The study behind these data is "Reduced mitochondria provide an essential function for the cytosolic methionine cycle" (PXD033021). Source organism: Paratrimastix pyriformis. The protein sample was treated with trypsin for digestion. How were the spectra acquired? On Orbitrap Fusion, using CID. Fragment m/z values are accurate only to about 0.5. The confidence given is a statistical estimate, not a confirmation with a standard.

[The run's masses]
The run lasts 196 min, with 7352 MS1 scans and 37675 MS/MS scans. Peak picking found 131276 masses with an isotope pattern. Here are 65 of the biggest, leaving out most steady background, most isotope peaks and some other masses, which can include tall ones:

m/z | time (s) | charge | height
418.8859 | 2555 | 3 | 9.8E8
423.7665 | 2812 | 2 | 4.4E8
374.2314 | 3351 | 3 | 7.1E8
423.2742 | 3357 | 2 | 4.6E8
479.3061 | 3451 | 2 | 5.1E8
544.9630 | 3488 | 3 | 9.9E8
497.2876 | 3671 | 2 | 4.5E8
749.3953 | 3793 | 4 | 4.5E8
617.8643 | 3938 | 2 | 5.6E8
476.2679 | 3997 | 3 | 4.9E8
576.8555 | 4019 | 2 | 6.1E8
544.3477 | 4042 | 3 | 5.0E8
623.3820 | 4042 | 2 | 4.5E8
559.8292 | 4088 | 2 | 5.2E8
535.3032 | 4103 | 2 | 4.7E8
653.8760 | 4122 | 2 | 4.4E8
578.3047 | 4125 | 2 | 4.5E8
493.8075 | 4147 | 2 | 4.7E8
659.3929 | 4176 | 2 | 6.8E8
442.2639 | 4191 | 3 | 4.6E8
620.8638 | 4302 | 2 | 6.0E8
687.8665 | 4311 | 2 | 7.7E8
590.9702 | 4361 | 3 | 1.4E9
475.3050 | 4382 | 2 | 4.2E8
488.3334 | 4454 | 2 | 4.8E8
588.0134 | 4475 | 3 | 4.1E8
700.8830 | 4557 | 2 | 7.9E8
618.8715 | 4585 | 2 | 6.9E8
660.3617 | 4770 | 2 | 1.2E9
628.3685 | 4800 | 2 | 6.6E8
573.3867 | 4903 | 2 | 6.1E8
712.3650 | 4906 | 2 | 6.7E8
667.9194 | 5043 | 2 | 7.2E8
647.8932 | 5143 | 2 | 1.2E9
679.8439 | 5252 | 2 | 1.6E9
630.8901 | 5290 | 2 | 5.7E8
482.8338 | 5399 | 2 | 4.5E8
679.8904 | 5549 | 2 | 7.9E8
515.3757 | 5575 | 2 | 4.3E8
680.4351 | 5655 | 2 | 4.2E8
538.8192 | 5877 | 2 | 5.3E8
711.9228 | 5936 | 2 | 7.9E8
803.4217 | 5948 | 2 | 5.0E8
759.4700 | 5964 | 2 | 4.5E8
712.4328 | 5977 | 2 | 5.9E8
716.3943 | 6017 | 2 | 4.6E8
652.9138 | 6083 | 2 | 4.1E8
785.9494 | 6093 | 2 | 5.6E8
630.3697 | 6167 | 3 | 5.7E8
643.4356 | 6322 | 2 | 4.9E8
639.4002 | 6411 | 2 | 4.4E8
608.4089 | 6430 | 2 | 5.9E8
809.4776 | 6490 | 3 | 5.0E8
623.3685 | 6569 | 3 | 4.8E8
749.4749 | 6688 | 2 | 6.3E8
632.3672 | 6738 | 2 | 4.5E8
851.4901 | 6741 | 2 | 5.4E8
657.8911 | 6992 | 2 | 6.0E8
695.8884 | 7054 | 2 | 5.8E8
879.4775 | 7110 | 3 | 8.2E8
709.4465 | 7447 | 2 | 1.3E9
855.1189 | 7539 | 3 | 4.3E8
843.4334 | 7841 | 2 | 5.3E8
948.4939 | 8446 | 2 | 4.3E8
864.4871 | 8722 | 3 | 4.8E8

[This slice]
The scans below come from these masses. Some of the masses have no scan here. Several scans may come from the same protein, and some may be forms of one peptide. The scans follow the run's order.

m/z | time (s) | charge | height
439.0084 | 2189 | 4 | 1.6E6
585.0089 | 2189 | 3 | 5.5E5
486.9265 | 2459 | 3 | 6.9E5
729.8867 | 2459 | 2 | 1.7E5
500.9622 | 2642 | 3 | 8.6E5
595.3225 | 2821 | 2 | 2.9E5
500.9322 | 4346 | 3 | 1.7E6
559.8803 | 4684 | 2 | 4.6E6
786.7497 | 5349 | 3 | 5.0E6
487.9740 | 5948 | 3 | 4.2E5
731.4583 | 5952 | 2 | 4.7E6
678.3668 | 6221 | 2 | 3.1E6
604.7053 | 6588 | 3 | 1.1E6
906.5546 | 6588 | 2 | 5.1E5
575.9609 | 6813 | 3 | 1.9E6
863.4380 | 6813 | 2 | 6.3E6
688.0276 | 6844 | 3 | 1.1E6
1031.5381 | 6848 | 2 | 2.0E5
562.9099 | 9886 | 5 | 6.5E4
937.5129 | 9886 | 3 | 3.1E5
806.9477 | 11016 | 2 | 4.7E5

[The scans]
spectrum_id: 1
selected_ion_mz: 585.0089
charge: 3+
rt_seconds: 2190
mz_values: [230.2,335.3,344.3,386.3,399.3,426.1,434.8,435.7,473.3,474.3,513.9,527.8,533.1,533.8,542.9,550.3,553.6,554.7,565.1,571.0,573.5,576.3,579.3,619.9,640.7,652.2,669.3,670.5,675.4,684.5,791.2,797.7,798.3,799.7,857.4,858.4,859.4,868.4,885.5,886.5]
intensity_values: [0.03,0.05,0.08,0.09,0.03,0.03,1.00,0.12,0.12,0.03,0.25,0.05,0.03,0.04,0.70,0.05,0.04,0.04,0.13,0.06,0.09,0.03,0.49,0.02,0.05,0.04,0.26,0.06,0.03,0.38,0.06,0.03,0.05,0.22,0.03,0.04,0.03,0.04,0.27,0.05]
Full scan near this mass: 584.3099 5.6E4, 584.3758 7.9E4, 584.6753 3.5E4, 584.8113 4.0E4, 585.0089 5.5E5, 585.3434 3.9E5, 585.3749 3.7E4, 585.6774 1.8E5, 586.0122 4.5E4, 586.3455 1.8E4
Peak identities:
  473.3 y2 +PK(+229.16)
  797.7 y5 +PAR
  399.3 y5^2
  434.8 y6^2 +A
  542.9 y8^2 +SE
  684.5 y11^2 +PAD
  386.3 b1 +(+229.16)-R
  669.3 b4 +PAD
  335.3 b4^2
  885.5 b6 +SE
  579.3 prec-H2O^3
  474.3 y2 M+1
  670.5 b4 M+1
  886.5 b6 M+1
Interpretation: (+229.16)-RPADSEAPARPK(+229.16)
Estimated confidence: 99%
Other possibilities: nothing close
Protein: Transcriptional repressor protein-related (PAPYR_7860, A0ABQ8UC19)

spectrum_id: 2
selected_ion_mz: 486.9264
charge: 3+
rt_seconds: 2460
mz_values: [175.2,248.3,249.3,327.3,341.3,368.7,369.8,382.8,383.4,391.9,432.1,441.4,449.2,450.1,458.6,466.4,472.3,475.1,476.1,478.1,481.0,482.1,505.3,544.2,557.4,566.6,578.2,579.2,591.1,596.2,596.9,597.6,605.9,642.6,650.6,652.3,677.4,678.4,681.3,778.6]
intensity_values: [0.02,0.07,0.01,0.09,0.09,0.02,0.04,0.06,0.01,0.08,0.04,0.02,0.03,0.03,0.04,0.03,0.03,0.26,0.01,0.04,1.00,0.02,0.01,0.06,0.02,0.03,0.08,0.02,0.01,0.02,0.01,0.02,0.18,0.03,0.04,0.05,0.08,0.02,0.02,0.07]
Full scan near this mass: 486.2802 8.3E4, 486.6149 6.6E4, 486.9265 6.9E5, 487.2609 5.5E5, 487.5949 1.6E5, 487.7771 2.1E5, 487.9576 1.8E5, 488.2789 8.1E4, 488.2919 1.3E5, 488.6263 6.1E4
Peak identities:
  578.2 y4
  677.4 y5 +V
  778.6 y6 +T
  458.6 y7^2 +H
  544.2 b3 +(+229.16)-AQD
  341.3 b4^2 +H
  391.9 b5^2 +T
  441.4 b6^2 +V
  449.2 y7-H2O^2
  382.8 b5-H2O^2
  481.0 prec-H2O^3
  579.2 y4 M+1
  678.4 y5 M+1
Interpretation: (+229.16)-AQDHTVQQFR
Estimated confidence: 98%
Other possibilities: nothing close
Protein: Transcriptional repressor protein-related (PAPYR_7860, A0ABQ8UC19)

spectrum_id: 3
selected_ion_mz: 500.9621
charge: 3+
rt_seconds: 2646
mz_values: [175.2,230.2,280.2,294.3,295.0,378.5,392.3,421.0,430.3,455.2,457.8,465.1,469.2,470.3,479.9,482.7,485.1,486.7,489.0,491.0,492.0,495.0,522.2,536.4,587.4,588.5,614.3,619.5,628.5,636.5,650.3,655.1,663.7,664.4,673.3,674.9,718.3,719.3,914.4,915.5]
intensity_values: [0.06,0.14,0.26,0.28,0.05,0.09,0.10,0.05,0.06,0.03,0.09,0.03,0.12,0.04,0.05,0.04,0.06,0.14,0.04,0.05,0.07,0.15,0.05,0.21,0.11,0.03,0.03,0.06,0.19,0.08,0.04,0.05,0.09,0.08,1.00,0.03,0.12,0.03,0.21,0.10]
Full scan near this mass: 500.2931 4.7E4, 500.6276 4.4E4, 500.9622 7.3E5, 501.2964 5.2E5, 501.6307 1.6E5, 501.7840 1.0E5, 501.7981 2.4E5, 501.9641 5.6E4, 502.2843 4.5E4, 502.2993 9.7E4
Peak identities:
  175.2 y1 +R
  430.3 y4 +PSA
  718.3 y7 +GC(+57.02)A
  914.4 y9 +PV
  457.8 y9^2
  587.4 b1 +(+229.16)-K(+229.16)
  294.3 b1^2
  392.3 b3^2 +PV
  421.0 b4^2 +G
  536.4 b6^2 +C(+57.02)A
  628.5 b8^2 +PS
  663.7 b9^2 +A
  619.5 b8-H2O^2
  495.0 prec-H2O^3
  588.5 b1 M+1
  719.3 y7 M+1
  915.5 y9 M+1
Interpretation: (+229.16)-K(+229.16)PVGC(+57.02)APSAR
Estimated confidence: 99%
Other possibilities: nothing close
Protein: Transcriptional repressor protein-related (PAPYR_7860, A0ABQ8UC19)

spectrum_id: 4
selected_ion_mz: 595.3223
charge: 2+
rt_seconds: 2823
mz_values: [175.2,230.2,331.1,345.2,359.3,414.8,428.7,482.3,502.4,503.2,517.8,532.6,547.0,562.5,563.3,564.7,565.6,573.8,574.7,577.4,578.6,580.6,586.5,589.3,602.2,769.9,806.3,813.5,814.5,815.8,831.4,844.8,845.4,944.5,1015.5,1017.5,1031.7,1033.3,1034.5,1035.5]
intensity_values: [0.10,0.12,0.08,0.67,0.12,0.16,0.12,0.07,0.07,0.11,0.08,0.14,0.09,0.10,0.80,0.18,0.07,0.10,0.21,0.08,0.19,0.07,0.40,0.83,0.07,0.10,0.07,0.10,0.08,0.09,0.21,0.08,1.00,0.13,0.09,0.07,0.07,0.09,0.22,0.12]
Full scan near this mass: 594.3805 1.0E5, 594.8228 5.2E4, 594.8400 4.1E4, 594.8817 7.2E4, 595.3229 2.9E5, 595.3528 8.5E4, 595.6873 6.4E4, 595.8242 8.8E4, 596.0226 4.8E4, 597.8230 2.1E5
Peak identities:
  175.2 y1 +R
  345.2 y3 +VA
  831.4 y9
  359.3 b1 +(+229.16)-E
  503.2 b3 +SG
  602.2 b4 +V
  845.4 b7 +GAD
  944.5 b8 +V
  1015.5 b9 +A
  813.5 y9-H2O
  331.1 a1
  586.5 prec-H2O^2
Interpretation: (+229.16)-ESGVGADVAR
Estimated confidence: 99%
Other possibilities: nothing close
Protein: Transcriptional repressor protein-related (PAPYR_7860, A0ABQ8UC19)

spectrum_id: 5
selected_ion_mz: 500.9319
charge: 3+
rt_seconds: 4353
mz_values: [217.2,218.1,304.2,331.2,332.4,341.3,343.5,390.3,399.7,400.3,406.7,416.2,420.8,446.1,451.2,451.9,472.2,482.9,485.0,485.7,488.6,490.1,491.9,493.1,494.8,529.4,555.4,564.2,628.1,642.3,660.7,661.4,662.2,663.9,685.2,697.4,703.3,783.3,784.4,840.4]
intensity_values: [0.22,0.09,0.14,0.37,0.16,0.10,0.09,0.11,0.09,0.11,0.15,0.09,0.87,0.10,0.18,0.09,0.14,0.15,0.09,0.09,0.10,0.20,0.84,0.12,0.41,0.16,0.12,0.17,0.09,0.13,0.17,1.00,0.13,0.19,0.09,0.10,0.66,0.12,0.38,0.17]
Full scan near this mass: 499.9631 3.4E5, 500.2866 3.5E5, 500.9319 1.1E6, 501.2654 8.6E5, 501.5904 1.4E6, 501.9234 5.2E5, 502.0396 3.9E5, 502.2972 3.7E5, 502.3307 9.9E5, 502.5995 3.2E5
Peak identities:
  304.2 y2 +ER
  451.2 y3 +F
  564.2 y4 +L
  661.4 y5 +P
  331.2 y5^2
  399.7 y6^2 +H
  703.3 b4
  840.4 b5 +H
  420.8 b5^2
  663.9 b9^2
  494.8 prec-H2O^3
  662.2 y5 M+1
Interpretation: (+229.16)-C(+57.02)LAEHPLFER
Estimated confidence: 99%
Other possibilities: nothing close
Protein: tRNA (guanine-N(7)-)-methyltransferase (PAPYR_2812, A0ABQ8UP76)

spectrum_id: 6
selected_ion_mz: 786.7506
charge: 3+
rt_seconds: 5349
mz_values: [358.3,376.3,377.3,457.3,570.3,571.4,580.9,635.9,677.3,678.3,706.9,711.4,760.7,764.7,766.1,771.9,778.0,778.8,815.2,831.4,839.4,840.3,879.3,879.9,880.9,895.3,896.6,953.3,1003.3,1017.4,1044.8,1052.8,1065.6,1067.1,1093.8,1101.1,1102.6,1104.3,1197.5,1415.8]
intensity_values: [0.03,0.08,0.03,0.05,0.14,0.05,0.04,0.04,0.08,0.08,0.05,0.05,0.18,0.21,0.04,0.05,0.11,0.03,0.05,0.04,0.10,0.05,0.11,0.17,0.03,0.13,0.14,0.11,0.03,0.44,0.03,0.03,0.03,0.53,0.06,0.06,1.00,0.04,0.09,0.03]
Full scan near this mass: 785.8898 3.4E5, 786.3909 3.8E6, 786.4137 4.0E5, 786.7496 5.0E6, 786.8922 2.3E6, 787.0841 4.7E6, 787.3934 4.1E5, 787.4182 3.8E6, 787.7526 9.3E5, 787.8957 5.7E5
Peak identities:
  831.4 y7
  760.7 y11^2
  895.3 y14^2 +PGD
  358.3 b1 +(+229.16)-Q
  457.3 b2 +V
  570.3 b3 +L
  839.4 b6 +PGD
  706.9 b9^2 +SEK(+229.16)
  764.7 b10^2 +D
  815.2 b11^2 +T
  879.9 b12^2 +E
  953.3 b13^2 +F
  1017.4 b14^2 +Q
  1102.6 b16^2 +VA
  571.4 b3 M+1
  840.3 b6 M+1
Interpretation: (+229.16)-QVLPGDSEK(+229.16)DTEFQVAH
Estimated confidence: 99%
Other possibilities: nothing close
Protein: Translocon-associated protein subunit beta (PAPYR_460, A0ABQ8UXJ0)

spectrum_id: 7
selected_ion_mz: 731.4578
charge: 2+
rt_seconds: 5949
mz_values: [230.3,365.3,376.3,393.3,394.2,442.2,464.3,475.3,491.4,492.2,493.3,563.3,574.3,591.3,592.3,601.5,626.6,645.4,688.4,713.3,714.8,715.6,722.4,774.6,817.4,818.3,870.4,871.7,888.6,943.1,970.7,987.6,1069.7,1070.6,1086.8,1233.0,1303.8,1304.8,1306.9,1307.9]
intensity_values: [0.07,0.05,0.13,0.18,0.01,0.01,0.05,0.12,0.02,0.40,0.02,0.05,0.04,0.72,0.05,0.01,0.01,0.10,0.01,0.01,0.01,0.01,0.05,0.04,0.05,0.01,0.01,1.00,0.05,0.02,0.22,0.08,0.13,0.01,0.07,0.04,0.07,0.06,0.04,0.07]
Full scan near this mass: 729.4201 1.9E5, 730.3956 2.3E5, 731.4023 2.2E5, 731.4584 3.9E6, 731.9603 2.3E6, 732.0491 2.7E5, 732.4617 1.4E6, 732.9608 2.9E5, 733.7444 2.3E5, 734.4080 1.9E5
Peak identities:
  376.3 y1 +K(+229.16)
  475.3 y2 +V
  574.3 y3 +V
  645.4 y4 +A
  774.6 y5 +E
  871.7 y6 +P
  970.7 y7 +V
  1069.7 y8 +V
  393.3 b1 +(+229.16)-Y
  492.2 b2 +V
  591.3 b3 +V
  688.4 b4 +P
  817.4 b5 +E
  888.6 b6 +A
  987.6 b7 +V
  1086.8 b8 +V
  365.3 a1
  464.3 a2
  563.3 a3
  722.4 prec-H2O^2
  394.2 b1 M+1
  493.3 b2 M+1
  592.3 b3 M+1
  818.3 b5 M+1
  1070.6 y8 M+1
Interpretation: (+229.16)-YVVPEAVVK(+229.16)
Estimated confidence: 99%
Other possibilities: nothing close
Protein: Cation-chloride cotransporter (PAPYR_3333, A0ABQ8US18)

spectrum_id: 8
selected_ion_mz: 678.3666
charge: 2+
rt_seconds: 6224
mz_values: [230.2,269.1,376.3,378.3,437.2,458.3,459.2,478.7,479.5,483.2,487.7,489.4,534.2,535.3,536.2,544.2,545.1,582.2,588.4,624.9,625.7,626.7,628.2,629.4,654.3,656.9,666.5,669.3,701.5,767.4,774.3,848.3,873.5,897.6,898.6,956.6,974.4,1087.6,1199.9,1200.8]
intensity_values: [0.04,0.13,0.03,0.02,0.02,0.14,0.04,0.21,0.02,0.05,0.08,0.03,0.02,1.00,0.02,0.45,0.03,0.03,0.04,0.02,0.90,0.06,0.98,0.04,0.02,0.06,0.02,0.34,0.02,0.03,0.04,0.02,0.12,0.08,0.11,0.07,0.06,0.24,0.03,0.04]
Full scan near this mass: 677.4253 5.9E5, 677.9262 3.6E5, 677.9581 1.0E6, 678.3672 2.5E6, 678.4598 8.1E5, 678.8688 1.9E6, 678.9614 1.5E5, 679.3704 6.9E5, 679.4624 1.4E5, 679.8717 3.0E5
Peak identities:
  269.1 y2 +YS
  483.2 y4 +TI
  582.2 y5 +V
  774.3 b6
  873.5 b7 +V
  974.4 b8 +T
  1087.6 b9 +I
  956.6 b8-H2O
  669.3 prec-H2O^2
Interpretation: (+229.16)-GTGTEVVTIYS
Estimated confidence: 90%
Other possibilities: nothing close
Protein: Cation-chloride cotransporter (PAPYR_3333, A0ABQ8US18)

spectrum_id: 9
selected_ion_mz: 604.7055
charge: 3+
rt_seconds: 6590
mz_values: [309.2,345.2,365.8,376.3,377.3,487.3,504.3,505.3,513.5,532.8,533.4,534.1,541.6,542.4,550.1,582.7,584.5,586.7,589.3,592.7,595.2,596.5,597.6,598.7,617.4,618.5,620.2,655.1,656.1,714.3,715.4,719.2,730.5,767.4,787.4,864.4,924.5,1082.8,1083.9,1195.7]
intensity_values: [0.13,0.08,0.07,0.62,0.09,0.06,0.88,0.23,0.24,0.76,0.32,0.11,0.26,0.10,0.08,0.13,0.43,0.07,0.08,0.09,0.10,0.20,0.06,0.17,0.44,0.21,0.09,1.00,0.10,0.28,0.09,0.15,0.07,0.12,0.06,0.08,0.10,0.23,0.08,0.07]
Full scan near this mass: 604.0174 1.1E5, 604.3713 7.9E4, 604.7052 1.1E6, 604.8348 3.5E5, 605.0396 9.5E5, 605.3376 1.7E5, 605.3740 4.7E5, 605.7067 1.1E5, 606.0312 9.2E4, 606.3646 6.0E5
Peak identities:
  376.3 y1 +K(+229.16)
  504.3 y2 +Q
  617.4 y3 +I
  309.2 y3^2
  730.5 y4 +I
  365.8 y4^2
  787.4 y5 +G
  550.1 y8^2 +PLT
  714.3 b5
  924.5 b7 +PL
  513.5 b8^2 +T
  1195.7 b10 +GI
  655.1 b11^2 +I
  487.3 y2-NH3
  532.8 b9-H2O^2
  589.3 b10-H2O^2
  541.6 b9^2 or y8-NH3^2
  719.2 b12^2 or y12-H2O^2
  377.3 y1 M+1
  505.3 y2 M+1
  618.5 y3 M+1
  715.4 b5 M+1
Interpretation: (+229.16)-QVGAEPLTGIIQK(+229.16)
Estimated confidence: 99%
Other possibilities: nothing close
Protein: Flagellar associated protein (PAPYR_10149, A0ABQ8U6K7)

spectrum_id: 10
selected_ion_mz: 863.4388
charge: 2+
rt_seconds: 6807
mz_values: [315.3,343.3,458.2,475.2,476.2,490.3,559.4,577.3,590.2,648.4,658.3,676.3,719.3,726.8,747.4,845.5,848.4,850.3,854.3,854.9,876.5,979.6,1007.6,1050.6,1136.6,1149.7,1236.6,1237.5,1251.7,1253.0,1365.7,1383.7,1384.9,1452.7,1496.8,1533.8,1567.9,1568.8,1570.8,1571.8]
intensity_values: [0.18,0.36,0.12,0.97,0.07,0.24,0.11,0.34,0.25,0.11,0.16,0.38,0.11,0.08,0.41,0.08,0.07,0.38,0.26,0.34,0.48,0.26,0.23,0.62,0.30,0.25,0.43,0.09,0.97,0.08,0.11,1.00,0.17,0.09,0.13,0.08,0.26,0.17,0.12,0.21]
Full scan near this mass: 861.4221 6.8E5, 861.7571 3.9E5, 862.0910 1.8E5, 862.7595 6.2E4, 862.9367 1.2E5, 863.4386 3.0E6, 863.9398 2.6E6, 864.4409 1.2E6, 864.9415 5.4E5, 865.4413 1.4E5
Peak identities:
  475.2 y4
  590.2 y5 +D
  719.3 y6 +E
  850.3 y7 +M
  979.6 y8 +E
  1050.6 y9 +A
  1149.7 y10 +V
  1236.6 y11 +S
  1383.7 y12 +F
  343.3 b1 +(+229.16)-I
  490.3 b2 +F
  577.3 b3 +S
  676.3 b4 +V
  747.4 b5 +A
  876.5 b6 +E
  1007.6 b7 +M
  1136.6 b8 +E
  1251.7 b9 +D
  1365.7 b10 +N
  1452.7 b11 +S
  458.2 y4-NH3
  559.4 b3-H2O
  658.3 b4-H2O
  1533.8 b12-H2O
  315.3 a1
  648.4 a4
  848.4 a6
  854.9 prec-H2O^2
  476.2 y4 M+1
  1237.5 y11 M+1
  1384.9 y12 M+1
Interpretation: (+229.16)-IFSVAEMEDNSVR
Estimated confidence: 99%
Other possibilities: nothing close
Protein: Cation-chloride cotransporter (PAPYR_3333, A0ABQ8US18)

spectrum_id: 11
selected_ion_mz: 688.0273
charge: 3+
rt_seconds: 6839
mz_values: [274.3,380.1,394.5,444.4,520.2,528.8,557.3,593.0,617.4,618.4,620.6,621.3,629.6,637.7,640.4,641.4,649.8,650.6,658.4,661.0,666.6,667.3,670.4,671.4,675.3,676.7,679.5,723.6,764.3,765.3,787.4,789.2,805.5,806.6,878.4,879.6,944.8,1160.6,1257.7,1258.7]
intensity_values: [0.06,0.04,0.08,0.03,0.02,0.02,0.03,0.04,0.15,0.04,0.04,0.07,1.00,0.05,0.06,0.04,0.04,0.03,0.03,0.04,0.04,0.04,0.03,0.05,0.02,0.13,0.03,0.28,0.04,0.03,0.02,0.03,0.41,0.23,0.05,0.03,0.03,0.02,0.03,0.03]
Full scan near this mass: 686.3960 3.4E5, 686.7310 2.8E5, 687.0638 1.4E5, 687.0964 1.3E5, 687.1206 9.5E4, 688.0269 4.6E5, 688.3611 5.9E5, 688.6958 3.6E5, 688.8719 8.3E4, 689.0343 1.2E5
Peak identities:
  274.3 y2 +VR
  520.2 y4 +MD
  617.4 y5 +P
  764.3 y6 +F
  878.4 y7 +N
  1160.6 y10 +PGQ
  1257.7 y11 +P
  629.6 y11^2
  444.4 b2 +(+229.16)-TI
  557.3 b3 +I
  658.4 b4 +T
  805.5 b5 +M(+15.99)
  528.8 b8^2 +PPG
  593.0 b9^2 +Q
  649.8 b10^2 +N
  723.6 b11^2 +F
  944.8 b15^2
  640.4 b4-H2O
  787.4 b5-H2O
  394.5 b5-H2O^2
  618.4 y5 M+1
  806.6 b5 M+1
  879.6 y7 M+1
Interpretation: (+229.16)-TIITM(+15.99)PPGQNFPMDVR
Estimated confidence: 99%
Other possibilities: nothing close
Protein: Translocon-associated protein subunit beta (PAPYR_460, A0ABQ8UXJ0)

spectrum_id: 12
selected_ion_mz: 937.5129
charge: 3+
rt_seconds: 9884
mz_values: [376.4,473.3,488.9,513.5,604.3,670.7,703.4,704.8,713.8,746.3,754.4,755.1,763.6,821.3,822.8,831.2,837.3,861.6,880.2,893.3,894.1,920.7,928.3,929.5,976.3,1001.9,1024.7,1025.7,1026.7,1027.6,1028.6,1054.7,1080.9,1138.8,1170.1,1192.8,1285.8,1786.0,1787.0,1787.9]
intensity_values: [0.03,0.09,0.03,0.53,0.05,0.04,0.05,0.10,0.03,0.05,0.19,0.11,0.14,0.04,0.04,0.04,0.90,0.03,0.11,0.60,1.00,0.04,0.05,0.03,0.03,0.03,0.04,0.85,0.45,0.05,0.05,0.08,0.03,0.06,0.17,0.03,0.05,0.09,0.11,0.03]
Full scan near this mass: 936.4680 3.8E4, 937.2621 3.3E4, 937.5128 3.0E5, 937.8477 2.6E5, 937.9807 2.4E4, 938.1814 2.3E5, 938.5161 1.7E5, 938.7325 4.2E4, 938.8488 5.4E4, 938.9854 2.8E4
Peak identities:
  376.4 y1 +K(+229.16)
  473.3 y2 +P
  604.3 y3 +M
  703.4 y4 +V
  1025.7 y8
  513.5 y8^2
  1138.8 y9 +L
  1285.8 y10 +F
  821.3 b5
  1192.8 b8 +LEE
  670.7 b9^2 +F
  713.8 b10^2 +S
  763.6 b11^2 +V
  837.3 b12^2 +F
  1786.0 b13 +L
  893.3 b13^2
  1054.7 b17^2
  704.8 b10-H2O^2
  754.4 b11-H2O^2
  1026.7 y8 M+1
  1787.0 b13 M+1
Interpretation: (+229.16)-EHPDLLEEFSVFLPPGAVMPK(+229.16)
Estimated confidence: 99%
Other possibilities: nothing close
Protein: Transcriptional repressor protein-related (PAPYR_7860, A0ABQ8UC19)

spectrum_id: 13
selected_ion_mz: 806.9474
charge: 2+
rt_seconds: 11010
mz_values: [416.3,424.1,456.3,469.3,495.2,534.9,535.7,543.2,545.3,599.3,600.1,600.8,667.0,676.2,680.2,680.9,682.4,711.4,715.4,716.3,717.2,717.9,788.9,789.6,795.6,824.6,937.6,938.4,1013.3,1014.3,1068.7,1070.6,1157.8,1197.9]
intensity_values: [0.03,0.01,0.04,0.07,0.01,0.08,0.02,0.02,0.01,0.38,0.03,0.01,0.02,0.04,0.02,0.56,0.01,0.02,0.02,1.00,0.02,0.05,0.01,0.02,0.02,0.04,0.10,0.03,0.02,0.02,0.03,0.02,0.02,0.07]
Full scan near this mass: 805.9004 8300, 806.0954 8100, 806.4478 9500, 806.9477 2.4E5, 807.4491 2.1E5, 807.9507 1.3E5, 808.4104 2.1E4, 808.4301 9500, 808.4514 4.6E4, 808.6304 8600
Peak identities:
  416.3 y3 +YAY
  545.3 y4 +E
  676.2 y5 +M
  789.6 y6 +L
  456.3 b2 +(+229.16)-II
  543.2 b3 +S
  711.4 b5 +PA
  824.6 b6 +L
  937.6 b7 +L
  1068.7 b8 +M
  1197.9 b9 +E
  938.4 b7 M+1
Interpretation: (+229.16)-IISPALLMEYAY
Estimated confidence: 90%
Other possibilities: nothing close
Protein: tRNA (guanine-N(7)-)-methyltransferase (PAPYR_2812, A0ABQ8UP76)

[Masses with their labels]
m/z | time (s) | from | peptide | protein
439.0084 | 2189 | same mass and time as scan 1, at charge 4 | (+229.16)-RPADSEAPARPK(+229.16) | Transcriptional repressor protein-related (A0ABQ8UC19)
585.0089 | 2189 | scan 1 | (+229.16)-RPADSEAPARPK(+229.16) | Transcriptional repressor protein-related (A0ABQ8UC19)
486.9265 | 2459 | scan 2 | (+229.16)-AQDHTVQQFR | Transcriptional repressor protein-related (A0ABQ8UC19)
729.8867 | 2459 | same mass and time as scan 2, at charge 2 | (+229.16)-AQDHTVQQFR | Transcriptional repressor protein-related (A0ABQ8UC19)
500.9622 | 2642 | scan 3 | (+229.16)-K(+229.16)PVGC(+57.02)APSAR | Transcriptional repressor protein-related (A0ABQ8UC19)
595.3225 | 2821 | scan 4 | (+229.16)-ESGVGADVAR | Transcriptional repressor protein-related (A0ABQ8UC19)
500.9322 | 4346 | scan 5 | (+229.16)-C(+57.02)LAEHPLFER | tRNA (guanine-N(7)-)-methyltransferase (A0ABQ8UP76)
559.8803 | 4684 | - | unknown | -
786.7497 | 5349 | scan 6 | (+229.16)-QVLPGDSEK(+229.16)DTEFQVAH | Translocon-associated protein subunit beta (A0ABQ8UXJ0)
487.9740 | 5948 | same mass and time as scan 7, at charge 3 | (+229.16)-YVVPEAVVK(+229.16) | Cation-chloride cotransporter (A0ABQ8US18)
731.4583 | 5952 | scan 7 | (+229.16)-YVVPEAVVK(+229.16) | Cation-chloride cotransporter (A0ABQ8US18)
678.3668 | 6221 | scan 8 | (+229.16)-GTGTEVVTIYS | Cation-chloride cotransporter (A0ABQ8US18)
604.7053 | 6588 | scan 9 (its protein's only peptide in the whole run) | (+229.16)-QVGAEPLTGIIQK(+229.16) | Flagellar associated protein (A0ABQ8U6K7) (rests on one peptide)
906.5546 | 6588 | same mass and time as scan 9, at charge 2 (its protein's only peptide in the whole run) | (+229.16)-QVGAEPLTGIIQK(+229.16) | Flagellar associated protein (A0ABQ8U6K7) (rests on one peptide)
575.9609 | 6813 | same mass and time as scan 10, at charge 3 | (+229.16)-IFSVAEMEDNSVR | Cation-chloride cotransporter (A0ABQ8US18)
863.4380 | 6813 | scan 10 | (+229.16)-IFSVAEMEDNSVR | Cation-chloride cotransporter (A0ABQ8US18)
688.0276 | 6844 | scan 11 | (+229.16)-TIITM(+15.99)PPGQNFPMDVR | Translocon-associated protein subunit beta (A0ABQ8UXJ0)
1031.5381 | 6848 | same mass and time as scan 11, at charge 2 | (+229.16)-TIITM(+15.99)PPGQNFPMDVR | Translocon-associated protein subunit beta (A0ABQ8UXJ0)
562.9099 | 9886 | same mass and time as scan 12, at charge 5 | (+229.16)-EHPDLLEEFSVFLPPGAVMPK(+229.16) | Transcriptional repressor protein-related (A0ABQ8UC19)
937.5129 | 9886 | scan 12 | (+229.16)-EHPDLLEEFSVFLPPGAVMPK(+229.16) | Transcriptional repressor protein-related (A0ABQ8UC19)
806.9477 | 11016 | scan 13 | (+229.16)-IISPALLMEYAY | tRNA (guanine-N(7)-)-methyltransferase (A0ABQ8UP76)

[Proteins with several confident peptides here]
- Scans 1, 2, 3, 4 and 12: 5 peptides of Transcriptional repressor protein-related (PAPYR_7860, A0ABQ8UC19). These scans cover residues 152-172, 203-214, 623-632, 724-733 and 1637-1646 of its 1757 residues.
- Scans 5 and 13: 2 peptides of tRNA (guanine-N(7)-)-methyltransferase (PAPYR_2812, A0ABQ8UP76). These scans cover residues 219-230 and 254-263 of its 335 residues.
- Scans 6 and 11: 2 peptides of Translocon-associated protein subunit beta (PAPYR_460, A0ABQ8UXJ0). These scans cover residues 40-55 and 131-147 of its 206 residues.
- Scans 7, 8 and 10: 3 peptides of Cation-chloride cotransporter (PAPYR_3333, A0ABQ8US18). These scans cover residues 514-522, 835-847 and 1182-1192 of its 1192 residues.